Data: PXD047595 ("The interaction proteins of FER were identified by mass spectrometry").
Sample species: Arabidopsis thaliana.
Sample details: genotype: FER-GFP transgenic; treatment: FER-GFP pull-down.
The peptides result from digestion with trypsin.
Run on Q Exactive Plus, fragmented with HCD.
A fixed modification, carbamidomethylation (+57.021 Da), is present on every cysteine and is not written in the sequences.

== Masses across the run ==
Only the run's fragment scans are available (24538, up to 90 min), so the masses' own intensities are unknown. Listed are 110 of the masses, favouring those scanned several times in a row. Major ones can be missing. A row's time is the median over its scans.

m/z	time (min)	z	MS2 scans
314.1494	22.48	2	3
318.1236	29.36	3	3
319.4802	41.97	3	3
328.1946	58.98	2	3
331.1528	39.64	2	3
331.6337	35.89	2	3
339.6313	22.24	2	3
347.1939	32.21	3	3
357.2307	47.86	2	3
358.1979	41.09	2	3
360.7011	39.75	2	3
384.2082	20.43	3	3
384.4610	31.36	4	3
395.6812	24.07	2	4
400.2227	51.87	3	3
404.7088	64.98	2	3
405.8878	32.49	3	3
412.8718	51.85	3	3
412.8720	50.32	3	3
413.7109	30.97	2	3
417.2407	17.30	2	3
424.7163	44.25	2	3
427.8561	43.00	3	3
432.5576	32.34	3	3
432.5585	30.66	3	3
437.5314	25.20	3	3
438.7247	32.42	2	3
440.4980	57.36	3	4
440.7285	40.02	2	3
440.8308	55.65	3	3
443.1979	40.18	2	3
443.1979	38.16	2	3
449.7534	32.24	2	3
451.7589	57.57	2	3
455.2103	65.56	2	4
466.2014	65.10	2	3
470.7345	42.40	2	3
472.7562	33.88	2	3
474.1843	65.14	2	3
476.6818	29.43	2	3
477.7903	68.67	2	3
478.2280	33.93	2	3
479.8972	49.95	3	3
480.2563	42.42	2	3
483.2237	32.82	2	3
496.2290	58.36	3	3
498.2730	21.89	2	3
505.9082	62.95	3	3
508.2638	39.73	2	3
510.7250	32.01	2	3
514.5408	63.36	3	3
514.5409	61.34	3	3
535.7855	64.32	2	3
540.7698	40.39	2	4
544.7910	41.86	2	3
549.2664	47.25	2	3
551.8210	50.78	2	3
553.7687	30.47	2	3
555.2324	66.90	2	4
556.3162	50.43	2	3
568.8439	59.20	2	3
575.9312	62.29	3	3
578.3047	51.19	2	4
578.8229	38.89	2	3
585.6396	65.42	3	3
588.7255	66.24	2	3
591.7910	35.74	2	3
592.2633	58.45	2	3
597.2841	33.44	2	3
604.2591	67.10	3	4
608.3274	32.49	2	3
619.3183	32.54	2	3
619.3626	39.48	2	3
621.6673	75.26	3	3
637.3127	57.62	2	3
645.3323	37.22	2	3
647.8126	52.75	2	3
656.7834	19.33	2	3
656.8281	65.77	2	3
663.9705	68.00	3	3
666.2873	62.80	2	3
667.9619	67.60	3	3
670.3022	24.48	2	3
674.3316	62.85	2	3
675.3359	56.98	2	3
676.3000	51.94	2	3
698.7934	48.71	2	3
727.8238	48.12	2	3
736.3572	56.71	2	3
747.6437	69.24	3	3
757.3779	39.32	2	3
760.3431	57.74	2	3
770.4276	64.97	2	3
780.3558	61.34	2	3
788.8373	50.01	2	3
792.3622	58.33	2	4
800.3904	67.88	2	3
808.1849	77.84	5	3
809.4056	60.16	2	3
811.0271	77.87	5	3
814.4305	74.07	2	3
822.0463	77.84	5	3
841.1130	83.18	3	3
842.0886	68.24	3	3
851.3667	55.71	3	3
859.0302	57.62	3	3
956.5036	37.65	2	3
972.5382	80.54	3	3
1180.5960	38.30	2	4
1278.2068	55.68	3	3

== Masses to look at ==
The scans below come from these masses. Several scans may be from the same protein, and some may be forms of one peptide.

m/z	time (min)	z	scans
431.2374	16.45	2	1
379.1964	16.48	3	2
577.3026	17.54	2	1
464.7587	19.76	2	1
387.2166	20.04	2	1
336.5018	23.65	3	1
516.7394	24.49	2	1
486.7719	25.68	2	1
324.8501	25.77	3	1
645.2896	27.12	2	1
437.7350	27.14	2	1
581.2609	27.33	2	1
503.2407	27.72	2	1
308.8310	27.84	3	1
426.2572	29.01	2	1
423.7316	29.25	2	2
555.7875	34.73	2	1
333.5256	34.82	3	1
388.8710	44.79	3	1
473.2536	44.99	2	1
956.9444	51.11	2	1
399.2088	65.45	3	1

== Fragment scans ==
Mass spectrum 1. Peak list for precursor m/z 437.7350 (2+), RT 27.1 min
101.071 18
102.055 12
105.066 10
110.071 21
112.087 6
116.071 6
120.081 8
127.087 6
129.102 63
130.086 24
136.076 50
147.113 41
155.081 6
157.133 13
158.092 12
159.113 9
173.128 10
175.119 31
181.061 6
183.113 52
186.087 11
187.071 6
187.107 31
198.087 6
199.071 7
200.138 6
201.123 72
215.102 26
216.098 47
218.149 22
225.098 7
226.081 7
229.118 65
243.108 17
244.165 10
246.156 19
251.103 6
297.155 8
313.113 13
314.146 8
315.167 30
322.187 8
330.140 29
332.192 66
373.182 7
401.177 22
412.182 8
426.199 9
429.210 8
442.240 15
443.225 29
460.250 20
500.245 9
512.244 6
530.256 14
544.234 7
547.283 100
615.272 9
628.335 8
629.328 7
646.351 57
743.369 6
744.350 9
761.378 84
Labelled peaks: {"547.283": "y5", "761.378": "y7", "201.123": "a2", "332.192": "y3", "229.118": "b2", "129.102": "y1-H2O", "646.351": "y6", "216.098": "int(SQ)", "147.113": "y1", "187.107": "int(VS)", "315.167": "y3-NH3", "443.225": "y4-NH3", "330.140": "int(SQN)", "215.102": "int(DV)", "130.086": "y1-NH3", "401.177": "int(SQNA)", "218.149": "y2", "460.250": "y4", "101.071": "imm(Q)", "243.108": "int(QN)", "442.240": "y4-H2O", "530.256": "y5-NH3", "158.092": "int(NA-CO)", "186.087": "int(NA)", "159.113": "int(VS-CO)", "744.350": "y7-NH3", "429.210": "int(VSQN)", "628.335": "y6-H2O", "314.146": "int(QNA)", "629.328": "y6-NH3", "198.087": "int(SQ-H2O)", "743.369": "y7-H2O", "200.138": "y2-H2O"}
Candidate sequences:
1) IDVSQNAK | very high

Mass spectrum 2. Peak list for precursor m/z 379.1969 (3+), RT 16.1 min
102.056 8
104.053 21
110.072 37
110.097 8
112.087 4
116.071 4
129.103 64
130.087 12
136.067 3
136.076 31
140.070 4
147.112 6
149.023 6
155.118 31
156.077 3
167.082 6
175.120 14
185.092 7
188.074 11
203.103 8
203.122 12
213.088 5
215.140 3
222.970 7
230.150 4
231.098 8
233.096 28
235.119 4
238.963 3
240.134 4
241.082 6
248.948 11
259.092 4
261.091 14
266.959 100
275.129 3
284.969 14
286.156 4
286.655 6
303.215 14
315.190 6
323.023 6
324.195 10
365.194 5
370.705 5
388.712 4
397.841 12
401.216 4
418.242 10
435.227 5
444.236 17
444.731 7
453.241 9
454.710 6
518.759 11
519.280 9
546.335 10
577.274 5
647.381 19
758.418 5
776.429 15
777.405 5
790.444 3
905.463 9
Labelled peaks: {"129.103": "y1-H2O", "104.053": "imm(M)", "647.381": "y5", "444.236": "y7-H2O 2+", "776.429": "y6", "303.215": "y2", "203.122": "a2", "130.087": "y1-NH3", "518.759": "y8 2+", "418.242": "y3", "546.335": "y4", "324.195": "y5 2+", "905.463": "y7", "453.241": "y7 2+", "102.056": "imm(E)", "444.731": "y7-NH3 2+", "315.190": "y5-H2O 2+", "147.112": "y1", "758.418": "y6-H2O", "401.216": "y3-NH3", "112.087": "imm(R-NH3)", "388.712": "y6 2+"}
Candidate sequences:
1) VMEETKDRK | very high

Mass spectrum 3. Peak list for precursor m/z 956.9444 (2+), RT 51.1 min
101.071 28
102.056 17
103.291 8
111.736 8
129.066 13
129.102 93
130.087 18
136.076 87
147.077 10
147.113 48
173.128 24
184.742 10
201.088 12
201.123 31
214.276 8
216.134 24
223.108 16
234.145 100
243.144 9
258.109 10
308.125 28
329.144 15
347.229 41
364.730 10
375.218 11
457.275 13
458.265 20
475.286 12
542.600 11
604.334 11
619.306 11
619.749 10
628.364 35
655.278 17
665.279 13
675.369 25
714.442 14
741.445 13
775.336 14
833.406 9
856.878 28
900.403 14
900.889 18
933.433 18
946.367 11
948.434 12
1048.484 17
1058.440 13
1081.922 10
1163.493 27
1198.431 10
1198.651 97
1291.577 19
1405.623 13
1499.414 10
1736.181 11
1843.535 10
Labelled peaks: {"234.145": "y2", "129.102": "y1-H2O", "136.076": "imm(Y)", "147.113": "y1", "347.229": "y3", "201.123": "b2", "856.878": "y15 2+", "101.071": "imm(Q)", "308.125": "int(SYG)", "1163.493": "y10", "675.369": "y6", "216.134": "y2-H2O", "173.128": "a2", "458.265": "y4-NH3", "1291.577": "y11", "130.087": "y1-NH3", "102.056": "imm(E)", "655.278": "b12 2+", "1048.484": "y9", "329.144": "int(AEQ)", "900.403": "y16 2+", "1405.623": "y12", "457.275": "y4-H2O", "475.286": "y4", "201.088": "int(EA)", "948.434": "precursor-NH3 2+", "604.334": "y5", "258.109": "int(EQ)", "243.144": "int(NK)"}
Candidate sequences:
1) ISYGSNKDDEEAEQLSK | very high

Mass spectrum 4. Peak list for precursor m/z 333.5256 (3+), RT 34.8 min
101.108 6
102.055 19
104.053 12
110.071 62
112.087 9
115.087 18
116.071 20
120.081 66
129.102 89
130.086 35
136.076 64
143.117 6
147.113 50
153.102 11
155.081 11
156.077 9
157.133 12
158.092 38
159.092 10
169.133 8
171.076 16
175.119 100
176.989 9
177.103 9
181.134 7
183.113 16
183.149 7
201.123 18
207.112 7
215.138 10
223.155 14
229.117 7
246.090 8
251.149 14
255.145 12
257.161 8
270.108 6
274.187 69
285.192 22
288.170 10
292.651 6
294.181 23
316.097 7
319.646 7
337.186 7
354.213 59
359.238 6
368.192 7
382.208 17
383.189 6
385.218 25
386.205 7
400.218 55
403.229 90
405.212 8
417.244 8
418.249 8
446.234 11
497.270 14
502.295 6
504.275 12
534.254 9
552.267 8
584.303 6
Labelled peaks: {"175.119": "y1", "403.229": "y3", "274.187": "y2", "400.218": "b4", "158.092": "y1-NH3", "385.218": "y3-H2O", "285.192": "b3", "102.055": "imm(E)", "382.208": "b4-H2O", "497.270": "b5", "112.087": "imm(R-NH3)", "257.161": "y2-NH3", "386.205": "y7 2+", "101.108": "a1", "383.189": "b4-NH3", "502.295": "y4", "270.108": "int(GDP)"}
Candidate sequences:
1) KVGDPVEVR | very high

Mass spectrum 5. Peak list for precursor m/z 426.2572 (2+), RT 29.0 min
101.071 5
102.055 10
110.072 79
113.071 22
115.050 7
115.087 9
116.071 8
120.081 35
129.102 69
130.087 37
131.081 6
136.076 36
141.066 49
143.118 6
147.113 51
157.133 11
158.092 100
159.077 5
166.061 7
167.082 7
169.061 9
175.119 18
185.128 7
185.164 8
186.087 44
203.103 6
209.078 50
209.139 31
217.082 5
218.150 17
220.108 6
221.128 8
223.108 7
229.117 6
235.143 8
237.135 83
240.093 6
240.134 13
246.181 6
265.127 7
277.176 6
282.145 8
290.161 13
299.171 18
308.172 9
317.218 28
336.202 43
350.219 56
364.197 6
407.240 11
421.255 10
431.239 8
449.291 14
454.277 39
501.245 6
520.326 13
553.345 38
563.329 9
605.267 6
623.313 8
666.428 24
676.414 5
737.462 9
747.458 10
Labelled peaks: {"158.092": "a2", "110.072": "imm(H)", "129.102": "y1-H2O", "350.219": "int(LVH)", "147.113": "y1", "186.087": "b2", "336.202": "int(VHV)", "454.277": "y4", "553.345": "y5", "130.087": "y1-NH3", "317.218": "y3", "666.428": "y6", "299.171": "b3", "218.150": "y2", "407.240": "int(VHVA)", "421.255": "int(ALVH)", "308.172": "int(HVA)", "737.462": "y7", "169.061": "b2-NH3", "282.145": "b3-NH3", "277.176": "y5 2+"}
Candidate sequences:
1) NALVHVAK | very high

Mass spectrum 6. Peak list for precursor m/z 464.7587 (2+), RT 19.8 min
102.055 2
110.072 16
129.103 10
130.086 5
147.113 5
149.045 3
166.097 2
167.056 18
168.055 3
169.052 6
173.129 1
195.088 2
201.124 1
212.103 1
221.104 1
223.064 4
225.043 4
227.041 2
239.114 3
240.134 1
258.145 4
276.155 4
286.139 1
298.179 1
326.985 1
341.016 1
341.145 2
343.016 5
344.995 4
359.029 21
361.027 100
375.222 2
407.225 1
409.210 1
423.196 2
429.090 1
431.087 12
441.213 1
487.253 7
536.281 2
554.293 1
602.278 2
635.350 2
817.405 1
Labelled peaks: {"110.072": "imm(H)", "129.103": "y1-H2O", "147.113": "y1", "130.086": "y1-NH3", "276.155": "y2", "258.145": "y2-H2O", "239.114": "b2", "536.281": "b5-H2O", "423.196": "b4-H2O", "102.055": "imm(E)", "375.222": "y3", "635.350": "b6-H2O", "554.293": "b5", "441.213": "b4", "212.103": "b4-H2O 2+"}
Candidate sequences:
1) HTTTIVEK | very high

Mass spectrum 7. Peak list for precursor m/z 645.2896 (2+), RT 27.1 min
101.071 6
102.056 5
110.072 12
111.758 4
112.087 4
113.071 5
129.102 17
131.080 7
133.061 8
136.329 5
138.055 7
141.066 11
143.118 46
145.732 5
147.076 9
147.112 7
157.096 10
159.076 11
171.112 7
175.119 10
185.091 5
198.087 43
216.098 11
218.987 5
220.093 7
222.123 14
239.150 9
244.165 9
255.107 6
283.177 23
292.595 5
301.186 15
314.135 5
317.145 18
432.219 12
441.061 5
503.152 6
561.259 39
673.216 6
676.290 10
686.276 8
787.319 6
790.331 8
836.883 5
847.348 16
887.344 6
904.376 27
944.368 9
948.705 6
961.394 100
Labelled peaks: {"961.394": "y9", "143.118": "int(GI-CO)", "198.087": "b3-H2O", "561.259": "y4", "904.376": "y8", "847.348": "y7", "432.219": "y3", "216.098": "b3", "159.076": "b2", "141.066": "b2-H2O", "676.290": "y5", "944.368": "y9-NH3", "147.076": "y1", "790.331": "y6", "131.080": "a2", "171.112": "int(GI)", "101.071": "imm(Q)", "887.344": "y8-NH3", "102.056": "imm(E)", "112.087": "imm(R-NH3)"}
Candidate sequences:
1) GTGIGGGNDEREQ | very high

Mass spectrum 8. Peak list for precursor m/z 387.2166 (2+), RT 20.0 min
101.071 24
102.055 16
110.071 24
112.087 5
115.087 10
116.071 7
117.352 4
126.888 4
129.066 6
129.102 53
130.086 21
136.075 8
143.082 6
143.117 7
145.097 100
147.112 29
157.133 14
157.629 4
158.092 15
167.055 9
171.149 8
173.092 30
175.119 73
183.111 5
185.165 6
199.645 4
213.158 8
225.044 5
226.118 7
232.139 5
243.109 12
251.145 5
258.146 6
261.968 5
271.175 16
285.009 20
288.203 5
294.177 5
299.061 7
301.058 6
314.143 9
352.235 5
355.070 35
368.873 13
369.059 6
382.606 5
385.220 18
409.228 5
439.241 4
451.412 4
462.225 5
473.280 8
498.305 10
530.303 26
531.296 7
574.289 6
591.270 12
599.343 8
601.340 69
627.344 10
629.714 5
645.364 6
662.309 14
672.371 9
Labelled peaks: {"145.097": "a2", "175.119": "y1", "601.340": "y6", "173.092": "b2", "530.303": "y5", "271.175": "y2-NH3", "158.092": "y1-NH3", "243.109": "int(AGN)", "672.371": "y7", "314.143": "int(AAGN)", "473.280": "y4", "226.118": "b3-H2O", "288.203": "y2", "112.087": "imm(R-NH3)"}
Candidate sequences:
1) TAAGNAIR | very high

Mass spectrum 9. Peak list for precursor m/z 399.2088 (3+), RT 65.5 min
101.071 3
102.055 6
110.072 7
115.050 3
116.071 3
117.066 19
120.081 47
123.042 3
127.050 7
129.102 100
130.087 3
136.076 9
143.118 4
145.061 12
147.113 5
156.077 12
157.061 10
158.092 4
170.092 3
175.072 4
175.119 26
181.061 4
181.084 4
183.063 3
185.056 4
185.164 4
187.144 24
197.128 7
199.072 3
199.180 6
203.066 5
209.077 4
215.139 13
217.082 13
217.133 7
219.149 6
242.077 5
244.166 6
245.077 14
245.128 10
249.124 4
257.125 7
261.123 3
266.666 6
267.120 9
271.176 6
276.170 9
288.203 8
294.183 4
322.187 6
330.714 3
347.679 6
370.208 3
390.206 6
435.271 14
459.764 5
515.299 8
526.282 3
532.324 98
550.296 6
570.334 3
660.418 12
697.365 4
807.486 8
Labelled peaks: {"532.324": "y4", "120.081": "imm(F)", "175.119": "y1", "117.066": "a2", "435.271": "y3", "245.077": "int(DE)", "217.082": "int(DE-CO)", "660.418": "y5", "145.061": "b2", "245.128": "int(PF)", "276.170": "int(FK)", "515.299": "y4-NH3", "288.203": "y2", "807.486": "y6", "127.050": "b2-H2O", "217.133": "int(PF-CO)", "266.666": "y4 2+", "271.176": "y2-NH3", "102.055": "imm(E)", "242.077": "b3-H2O", "203.066": "int(SD)", "459.764": "y7-H2O 2+", "185.056": "int(SD-H2O)", "158.092": "y1-NH3", "175.072": "int(SD-CO)", "330.714": "y5 2+", "526.282": "y8 2+"}
Candidate sequences:
1) GSDEFKPFIR | very high

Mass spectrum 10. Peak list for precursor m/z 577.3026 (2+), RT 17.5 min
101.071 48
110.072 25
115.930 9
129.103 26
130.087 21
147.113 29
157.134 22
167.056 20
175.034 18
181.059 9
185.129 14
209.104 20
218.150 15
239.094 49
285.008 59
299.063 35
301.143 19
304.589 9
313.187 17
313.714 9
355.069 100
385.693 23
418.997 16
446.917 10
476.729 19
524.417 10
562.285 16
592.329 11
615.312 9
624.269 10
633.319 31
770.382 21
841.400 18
Labelled peaks: {"101.071": "imm(Q)", "633.319": "y6", "147.113": "y1", "129.103": "y1-H2O", "110.072": "imm(H)", "385.693": "y7 2+", "157.134": "a2", "130.087": "y1-NH3", "770.382": "y7", "476.729": "y9-NH3 2+", "313.187": "b3", "562.285": "y5", "218.150": "y2", "185.129": "b2", "592.329": "b6", "615.312": "y6-H2O"}
Candidate sequences:
1) LAQAHATENAK | very high

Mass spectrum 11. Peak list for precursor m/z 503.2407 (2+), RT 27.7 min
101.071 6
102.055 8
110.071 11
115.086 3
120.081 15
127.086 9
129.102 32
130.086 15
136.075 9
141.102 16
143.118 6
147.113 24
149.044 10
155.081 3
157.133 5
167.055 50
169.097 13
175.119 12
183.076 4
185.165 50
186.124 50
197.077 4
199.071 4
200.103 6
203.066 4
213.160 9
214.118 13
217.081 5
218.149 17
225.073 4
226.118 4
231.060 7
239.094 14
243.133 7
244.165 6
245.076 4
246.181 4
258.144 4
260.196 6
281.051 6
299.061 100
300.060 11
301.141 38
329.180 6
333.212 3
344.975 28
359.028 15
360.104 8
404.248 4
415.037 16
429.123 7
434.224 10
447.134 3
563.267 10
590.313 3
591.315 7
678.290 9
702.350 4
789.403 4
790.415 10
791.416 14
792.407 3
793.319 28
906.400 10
Labelled peaks: {"185.165": "a2", "129.102": "y1-H2O", "793.319": "y7", "147.113": "y1", "218.149": "y2", "130.086": "y1-NH3", "906.400": "y8", "434.224": "y4", "563.267": "y5", "213.160": "b2", "678.290": "y6", "360.104": "int(DDE)", "102.055": "imm(E)", "329.180": "y3-H2O", "447.134": "int(DDES)"}
Candidate sequences:
1) VLDDESEAK | very high
Likely co-fragmented peptide: NVAQADASVK, charge 2, m/z 501.76; its peaks: b2 214.118, y2 246.181, y3 333.212, y4 404.248, y6 590.313, y8 789.403

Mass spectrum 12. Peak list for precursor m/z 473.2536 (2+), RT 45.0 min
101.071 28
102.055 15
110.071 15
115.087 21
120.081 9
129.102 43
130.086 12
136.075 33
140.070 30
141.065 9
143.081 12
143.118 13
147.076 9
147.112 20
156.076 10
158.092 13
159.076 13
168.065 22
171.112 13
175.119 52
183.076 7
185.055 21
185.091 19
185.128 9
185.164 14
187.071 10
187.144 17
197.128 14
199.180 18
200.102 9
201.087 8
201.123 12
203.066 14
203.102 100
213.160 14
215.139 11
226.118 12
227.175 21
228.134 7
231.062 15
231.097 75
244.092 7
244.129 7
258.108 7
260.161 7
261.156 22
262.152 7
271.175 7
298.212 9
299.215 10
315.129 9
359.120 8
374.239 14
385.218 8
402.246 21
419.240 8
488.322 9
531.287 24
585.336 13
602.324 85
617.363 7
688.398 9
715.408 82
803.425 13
Labelled peaks: {"203.102": "a2", "602.324": "y5", "715.408": "y6", "231.097": "b2", "175.119": "y1", "531.287": "y4", "402.246": "y3", "102.055": "imm(E)", "158.092": "y1-NH3", "315.129": "int(AEN)", "385.218": "y3-NH3", "271.175": "y2-NH3"}
Candidate sequences:
1) TEIAENLR | very high

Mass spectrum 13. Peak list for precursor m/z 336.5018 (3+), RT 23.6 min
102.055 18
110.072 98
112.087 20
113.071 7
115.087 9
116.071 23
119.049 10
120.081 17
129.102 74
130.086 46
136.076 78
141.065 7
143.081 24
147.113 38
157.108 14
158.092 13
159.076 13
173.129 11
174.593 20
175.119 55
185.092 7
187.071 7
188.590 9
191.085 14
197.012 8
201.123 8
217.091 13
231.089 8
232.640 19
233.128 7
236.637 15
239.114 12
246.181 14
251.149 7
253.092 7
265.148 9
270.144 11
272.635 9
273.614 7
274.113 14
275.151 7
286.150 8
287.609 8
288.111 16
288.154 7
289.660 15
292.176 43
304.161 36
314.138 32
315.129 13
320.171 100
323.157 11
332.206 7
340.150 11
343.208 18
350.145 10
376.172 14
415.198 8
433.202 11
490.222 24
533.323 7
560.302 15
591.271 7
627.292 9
Labelled peaks: {"320.171": "b2", "136.076": "imm(Y)", "175.119": "y1", "292.176": "a2", "304.161": "y2", "490.222": "y4", "112.087": "imm(R-NH3)", "102.055": "imm(E)", "157.108": "y1-H2O", "158.092": "y1-NH3", "433.202": "y3", "415.198": "y3-H2O", "286.150": "y2-H2O", "591.271": "y5", "288.154": "b5 2+"}
Candidate sequences:
1) RYPTGEER | very high

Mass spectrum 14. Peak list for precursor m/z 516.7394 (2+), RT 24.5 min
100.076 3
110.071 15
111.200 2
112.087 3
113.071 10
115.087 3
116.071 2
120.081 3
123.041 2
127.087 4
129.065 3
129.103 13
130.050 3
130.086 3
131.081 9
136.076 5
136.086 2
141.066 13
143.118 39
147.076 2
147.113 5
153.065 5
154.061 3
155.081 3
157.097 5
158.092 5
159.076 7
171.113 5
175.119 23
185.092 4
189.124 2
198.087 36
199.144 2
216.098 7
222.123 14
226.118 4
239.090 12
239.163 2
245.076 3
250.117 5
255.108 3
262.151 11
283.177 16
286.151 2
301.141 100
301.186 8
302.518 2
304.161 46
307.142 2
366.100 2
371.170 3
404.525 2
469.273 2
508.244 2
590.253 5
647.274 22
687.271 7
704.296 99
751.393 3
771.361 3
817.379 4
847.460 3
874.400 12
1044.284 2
Compared with scan 7, the neutral mass is about 257.10 Da lighter. Shared peaks include that scan's b2 and b3. Shifted by that mass: scan 7's y3 to 175.119 (y1 here), y4 to 304.161 (y2 here), y7 to 590.253 (y5 here), y8 to 647.274 (y6 here), y9 to 704.296 (y7 here).
Labelled peaks: {"704.296": "y7", "304.161": "y2", "143.118": "int(GI-CO)", "198.087": "b3-H2O", "175.119": "y1", "647.274": "y6", "141.066": "b2-H2O", "874.400": "y9", "131.081": "a2", "159.076": "b2", "687.271": "y7-NH3", "216.098": "b3", "590.253": "y5", "171.113": "int(GI)", "158.092": "y1-NH3", "817.379": "y8", "112.087": "imm(R-NH3)", "245.076": "int(DE)", "286.151": "y2-H2O"}
Candidate sequences:
1) GTGIGGGNDER | very high

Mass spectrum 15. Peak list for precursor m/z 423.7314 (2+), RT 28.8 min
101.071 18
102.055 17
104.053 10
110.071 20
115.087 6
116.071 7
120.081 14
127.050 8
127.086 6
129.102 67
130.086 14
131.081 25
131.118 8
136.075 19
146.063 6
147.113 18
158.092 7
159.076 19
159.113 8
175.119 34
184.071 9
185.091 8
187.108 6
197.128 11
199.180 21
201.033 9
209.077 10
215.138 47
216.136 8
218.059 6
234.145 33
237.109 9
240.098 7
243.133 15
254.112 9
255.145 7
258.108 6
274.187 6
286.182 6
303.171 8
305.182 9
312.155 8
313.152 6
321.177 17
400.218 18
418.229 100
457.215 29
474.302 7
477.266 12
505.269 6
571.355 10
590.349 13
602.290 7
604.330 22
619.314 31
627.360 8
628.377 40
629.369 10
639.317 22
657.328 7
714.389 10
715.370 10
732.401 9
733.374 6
Labelled peaks: {"418.229": "y4", "129.102": "y1-H2O", "215.138": "a2", "234.145": "y2", "604.330": "y6", "147.113": "y1", "400.218": "y4-H2O", "321.177": "y3", "102.055": "imm(E)", "243.133": "b2", "130.086": "y1-NH3", "216.136": "y2-H2O", "312.155": "b3-H2O", "733.374": "y7"}
Candidate sequences:
1) LESVPSSK | very high

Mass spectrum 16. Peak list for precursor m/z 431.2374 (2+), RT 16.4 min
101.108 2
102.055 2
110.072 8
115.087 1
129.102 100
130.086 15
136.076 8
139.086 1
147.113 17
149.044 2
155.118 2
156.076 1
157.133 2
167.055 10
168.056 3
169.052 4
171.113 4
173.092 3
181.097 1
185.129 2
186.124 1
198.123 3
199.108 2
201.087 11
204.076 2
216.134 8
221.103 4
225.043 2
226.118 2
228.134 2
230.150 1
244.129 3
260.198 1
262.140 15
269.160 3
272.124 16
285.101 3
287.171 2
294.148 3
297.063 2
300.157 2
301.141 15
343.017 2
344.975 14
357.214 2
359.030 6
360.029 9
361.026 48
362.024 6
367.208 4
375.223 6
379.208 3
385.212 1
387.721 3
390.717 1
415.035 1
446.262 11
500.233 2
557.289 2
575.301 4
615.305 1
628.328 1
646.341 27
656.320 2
Labelled peaks: {"129.102": "y1-H2O", "646.341": "y6", "147.113": "y1", "272.124": "int(AEA)", "262.140": "y2", "130.086": "y1-NH3", "446.262": "y4", "216.134": "b2", "375.223": "y3", "575.301": "y5", "198.123": "b2-H2O", "244.129": "b5 2+", "387.721": "y7 2+", "269.160": "b3-H2O", "379.208": "y7-NH3 2+", "300.157": "int(ALD)", "357.214": "y3-H2O", "557.289": "y5-H2O", "287.171": "b3", "199.108": "b2-NH3", "101.108": "imm(K)", "102.055": "imm(E)", "628.328": "y6-H2O"}
Candidate sequences:
1) SKAEALDK | very high

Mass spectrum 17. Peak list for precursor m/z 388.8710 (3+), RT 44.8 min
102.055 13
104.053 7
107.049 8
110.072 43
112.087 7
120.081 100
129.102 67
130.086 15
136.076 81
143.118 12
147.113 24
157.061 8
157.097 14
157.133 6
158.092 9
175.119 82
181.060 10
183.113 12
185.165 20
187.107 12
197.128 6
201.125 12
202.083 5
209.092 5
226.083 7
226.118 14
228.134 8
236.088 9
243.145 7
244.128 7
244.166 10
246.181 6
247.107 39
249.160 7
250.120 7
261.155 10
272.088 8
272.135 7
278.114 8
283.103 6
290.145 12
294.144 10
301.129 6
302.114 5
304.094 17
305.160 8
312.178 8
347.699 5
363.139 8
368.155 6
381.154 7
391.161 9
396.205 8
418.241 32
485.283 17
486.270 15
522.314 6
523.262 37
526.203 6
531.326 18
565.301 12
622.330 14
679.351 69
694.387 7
Labelled peaks: {"175.119": "y1", "136.076": "imm(Y)", "418.241": "y3", "531.326": "y4", "102.055": "a1", "290.145": "y2", "158.092": "y1-NH3", "396.205": "y6-NH3 2+", "694.387": "y5", "226.083": "b2-H2O", "112.087": "imm(R-NH3)", "272.135": "y2-H2O", "347.699": "y5 2+"}
Candidate sequences:
1) ENLNYIKDR | very high

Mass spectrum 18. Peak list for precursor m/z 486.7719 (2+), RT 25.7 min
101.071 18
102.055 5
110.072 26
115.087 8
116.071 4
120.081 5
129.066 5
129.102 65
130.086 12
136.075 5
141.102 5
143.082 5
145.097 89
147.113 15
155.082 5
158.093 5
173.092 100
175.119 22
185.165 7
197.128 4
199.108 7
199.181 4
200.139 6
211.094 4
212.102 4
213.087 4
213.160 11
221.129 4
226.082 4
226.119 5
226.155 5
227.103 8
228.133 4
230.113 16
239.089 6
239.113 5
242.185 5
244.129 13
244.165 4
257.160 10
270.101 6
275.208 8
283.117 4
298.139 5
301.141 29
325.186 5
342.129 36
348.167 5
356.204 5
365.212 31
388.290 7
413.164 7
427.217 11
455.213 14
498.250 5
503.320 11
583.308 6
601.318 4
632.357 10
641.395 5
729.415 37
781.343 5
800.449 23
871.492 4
Labelled peaks: {"173.092": "b2", "145.097": "a2", "129.102": "y1-H2O", "729.415": "y6", "342.129": "int(PED)", "365.212": "y6 2+", "800.449": "y7", "147.113": "y1", "455.213": "int(PEDL)", "244.129": "b3", "130.086": "y1-NH3", "503.320": "y4", "632.357": "y5", "275.208": "y2", "115.087": "int(AA-CO)", "227.103": "int(PE)", "388.290": "y3", "413.164": "int(APED)", "199.108": "int(PE-CO)", "583.308": "int(PEDLK)", "242.185": "int(LK)", "356.204": "y6-H2O 2+", "298.139": "int(APE)", "155.082": "b2-H2O", "226.119": "b3-H2O", "143.082": "int(AA)", "102.055": "imm(E)", "871.492": "y8"}
Candidate sequences:
1) TAAPEDLKK | very high

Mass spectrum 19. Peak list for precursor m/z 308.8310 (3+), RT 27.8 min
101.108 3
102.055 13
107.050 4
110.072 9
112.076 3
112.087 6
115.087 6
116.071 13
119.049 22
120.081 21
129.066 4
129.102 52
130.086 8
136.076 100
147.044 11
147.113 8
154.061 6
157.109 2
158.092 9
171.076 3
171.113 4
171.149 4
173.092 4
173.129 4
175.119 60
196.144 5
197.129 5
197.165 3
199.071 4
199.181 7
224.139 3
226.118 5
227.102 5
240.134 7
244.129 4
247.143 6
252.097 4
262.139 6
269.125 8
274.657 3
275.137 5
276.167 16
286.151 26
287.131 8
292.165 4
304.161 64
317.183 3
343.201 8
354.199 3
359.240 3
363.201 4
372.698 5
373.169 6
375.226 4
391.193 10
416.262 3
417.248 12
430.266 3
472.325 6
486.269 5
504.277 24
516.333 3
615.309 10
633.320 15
Labelled peaks: {"136.076": "imm(Y)", "304.161": "y2", "175.119": "y1", "286.151": "y2-H2O", "504.277": "y4", "633.320": "y5", "102.055": "imm(E)", "417.248": "y3", "615.309": "y5-H2O", "158.092": "y1-NH3", "112.087": "imm(R-NH3)", "275.137": "b2-NH3", "372.698": "y6-NH3 2+", "486.269": "y4-H2O", "292.165": "b2", "244.129": "y4-NH3 2+", "101.108": "imm(K)", "157.109": "y1-H2O"}
Candidate sequences:
1) YKESLER | very high

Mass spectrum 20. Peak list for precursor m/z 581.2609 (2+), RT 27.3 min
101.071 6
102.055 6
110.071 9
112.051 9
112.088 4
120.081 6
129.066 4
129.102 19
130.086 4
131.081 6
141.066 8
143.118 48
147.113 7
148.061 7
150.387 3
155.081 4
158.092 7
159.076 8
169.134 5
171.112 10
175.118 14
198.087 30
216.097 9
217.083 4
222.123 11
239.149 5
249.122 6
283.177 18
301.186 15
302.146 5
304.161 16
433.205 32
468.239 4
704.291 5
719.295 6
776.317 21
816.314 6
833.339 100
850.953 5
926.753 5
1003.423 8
Against scan 7, the neutral mass is about 128.06 Da lighter. Recurring here: scan 7's b2 and b3. Shifted by that mass: that scan's y3 to 304.161 (y2 here), y4 to 433.205 (y3 here), y7 to 719.295 (y6 here), y8 to 776.317 (y7 here), y9 to 833.339 (y8 here).
Labelled peaks: {"833.339": "y8", "143.118": "int(GI-CO)", "433.205": "y3", "198.087": "b3-H2O", "776.317": "y7", "304.161": "y2", "171.112": "int(GI)", "216.097": "b3", "141.066": "b2-H2O", "159.076": "b2", "148.061": "y1", "102.055": "imm(E)", "719.295": "y6", "816.314": "y8-NH3", "131.081": "a2", "112.088": "imm(R-NH3)"}
Candidate sequences:
1) GTGIGGGNDERE | very high

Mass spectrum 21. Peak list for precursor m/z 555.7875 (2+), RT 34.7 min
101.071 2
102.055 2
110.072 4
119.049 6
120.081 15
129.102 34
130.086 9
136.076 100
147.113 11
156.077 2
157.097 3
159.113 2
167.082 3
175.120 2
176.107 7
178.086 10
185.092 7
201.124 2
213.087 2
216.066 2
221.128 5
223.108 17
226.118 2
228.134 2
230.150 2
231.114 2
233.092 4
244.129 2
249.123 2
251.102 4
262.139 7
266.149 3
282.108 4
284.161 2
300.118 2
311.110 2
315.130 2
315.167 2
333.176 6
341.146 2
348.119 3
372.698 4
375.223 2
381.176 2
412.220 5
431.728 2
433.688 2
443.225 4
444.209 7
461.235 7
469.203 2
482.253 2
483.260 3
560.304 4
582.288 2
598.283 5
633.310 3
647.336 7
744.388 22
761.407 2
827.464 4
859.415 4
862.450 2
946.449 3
Labelled peaks: {"129.102": "y1-H2O", "120.081": "imm(F)", "147.113": "y1", "130.086": "y1-NH3", "262.139": "y2", "461.235": "b4-NH3", "221.128": "a2", "946.449": "b8-H2O", "633.310": "y5", "761.407": "y6", "231.114": "b2-H2O", "482.253": "y8 2+", "102.055": "imm(E)", "862.450": "y7", "244.129": "y2-H2O", "249.123": "b2", "431.728": "y7 2+", "375.223": "y3"}
Candidate sequences:
1) FTTKEEIDK | very high
Likely co-fragmented peptide: YSDPSVQADK, charge 2, m/z 555.26; its peaks: b2 251.102, y3 333.176, y5 560.304, y6 647.336, y7 744.388, y8 859.415

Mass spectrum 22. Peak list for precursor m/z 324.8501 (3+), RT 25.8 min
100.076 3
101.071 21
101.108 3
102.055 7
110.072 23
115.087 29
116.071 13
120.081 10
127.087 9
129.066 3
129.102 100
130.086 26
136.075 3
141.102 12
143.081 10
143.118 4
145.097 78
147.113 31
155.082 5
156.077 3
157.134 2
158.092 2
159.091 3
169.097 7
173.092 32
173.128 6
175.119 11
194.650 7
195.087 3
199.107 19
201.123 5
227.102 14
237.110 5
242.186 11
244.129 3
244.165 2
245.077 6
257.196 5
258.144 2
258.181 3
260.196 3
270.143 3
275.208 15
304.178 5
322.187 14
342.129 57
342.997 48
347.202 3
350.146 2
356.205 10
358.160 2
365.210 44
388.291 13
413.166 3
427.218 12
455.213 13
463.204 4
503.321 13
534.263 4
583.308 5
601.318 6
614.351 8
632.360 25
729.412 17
The same neutral mass as scan 18, at another charge and at about the same time. Recurring here: scan 18's b3, y1, y2, y3, y4, y5, y6 and y6 2+.
Labelled peaks: {"129.102": "y1-H2O", "145.097": "a2", "342.129": "int(PED)", "365.210": "y6 2+", "173.092": "b2", "147.113": "y1", "130.086": "y1-NH3", "632.360": "y5", "729.412": "y6", "275.208": "y2", "388.291": "y3", "455.213": "int(PEDL)", "503.321": "y4", "356.205": "y6-H2O 2+", "614.351": "y5-H2O", "194.650": "y3 2+", "102.055": "imm(E)", "155.082": "b2-H2O", "583.308": "int(PEDLK)", "257.196": "y2-H2O", "101.108": "imm(K)", "244.129": "b3", "413.166": "int(APED)", "258.181": "y2-NH3", "358.160": "int(EDL)"}
Candidate sequences:
1) TAAPEDLKK | very high

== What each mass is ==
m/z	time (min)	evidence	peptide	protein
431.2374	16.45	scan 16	SKAEALDK	HSP70-15 (or a close relative)
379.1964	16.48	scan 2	VMEETKDRK	HSP70-15 (or a close relative)
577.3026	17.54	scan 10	LAQAHATENAK	GAMMACA3
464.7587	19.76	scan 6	HTTTIVEK	VHA-d1 (or a close relative)
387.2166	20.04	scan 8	TAAGNAIR	rps11
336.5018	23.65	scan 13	RYPTGEER	At1g79010 (or a close relative)
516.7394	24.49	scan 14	GTGIGGGNDER	FTSH2 (or a close relative)
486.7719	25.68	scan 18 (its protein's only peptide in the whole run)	TAAPEDLKK	ATJ2 (rests on one peptide)
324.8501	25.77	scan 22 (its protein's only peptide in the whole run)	TAAPEDLKK	ATJ2 (rests on one peptide)
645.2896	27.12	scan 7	GTGIGGGNDEREQ	FTSH2 (or a close relative)
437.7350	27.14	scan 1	IDVSQNAK	HSP70-15 (or a close relative)
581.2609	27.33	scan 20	GTGIGGGNDERE	FTSH2 (or a close relative)
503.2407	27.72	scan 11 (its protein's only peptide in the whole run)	VLDDESEAK	PEX22 (rests on one peptide)
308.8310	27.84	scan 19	YKESLER	HSP70-15 (or a close relative)
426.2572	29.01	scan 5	NALVHVAK	GAMMACA3
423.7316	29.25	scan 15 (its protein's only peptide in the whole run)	LESVPSSK	VHA-c''1 (or a close relative) (rests on one peptide)
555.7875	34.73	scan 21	FTTKEEIDK	NIFS1
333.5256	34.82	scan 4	KVGDPVEVR	HSP70-15 (or a close relative)
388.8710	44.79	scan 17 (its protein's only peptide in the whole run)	ENLNYIKDR	At1g21900 (rests on one peptide)
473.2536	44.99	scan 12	TEIAENLR	At1g79010 (or a close relative)
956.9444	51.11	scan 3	ISYGSNKDDEEAEQLSK	At1g79010
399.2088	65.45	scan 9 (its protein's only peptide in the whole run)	GSDEFKPFIR	RER1A (or a close relative) (rests on one peptide)

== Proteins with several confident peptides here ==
- Scans 1, 2, 4, 16 and 19: 5 peptides of Heat shock 70 kDa protein 15 (HSP70-15, F4HQD4). These scans cover residues 252-259, 615-623, 685-700 and 772-779 of its 831 residues. Each could also come from a close relative.
- Scans 3, 12 and 13: 3 peptides of NADH dehydrogenase [ubiquinone] iron-sulfur protein 8-A, mitochondrial (At1g79010, Q42599). These scans cover residues 38-54, 115-122 and 209-216 of its 222 residues. 2 of the peptides could also come from a close relative.
- Scans 5 and 10: 2 peptides of Gamma carbonic anhydrase 3, mitochondrial (GAMMACA3, Q94AU7). These scans cover residues 103-110 and 210-220 of its 258 residues.
- Scans 7, 14 and 20: 3 peptides of ATP-dependent zinc metalloprotease FTSH 2, chloroplastic (FTSH2, O80860). These scans cover residues 336-348 of its 695 residues. Each could also come from a close relative.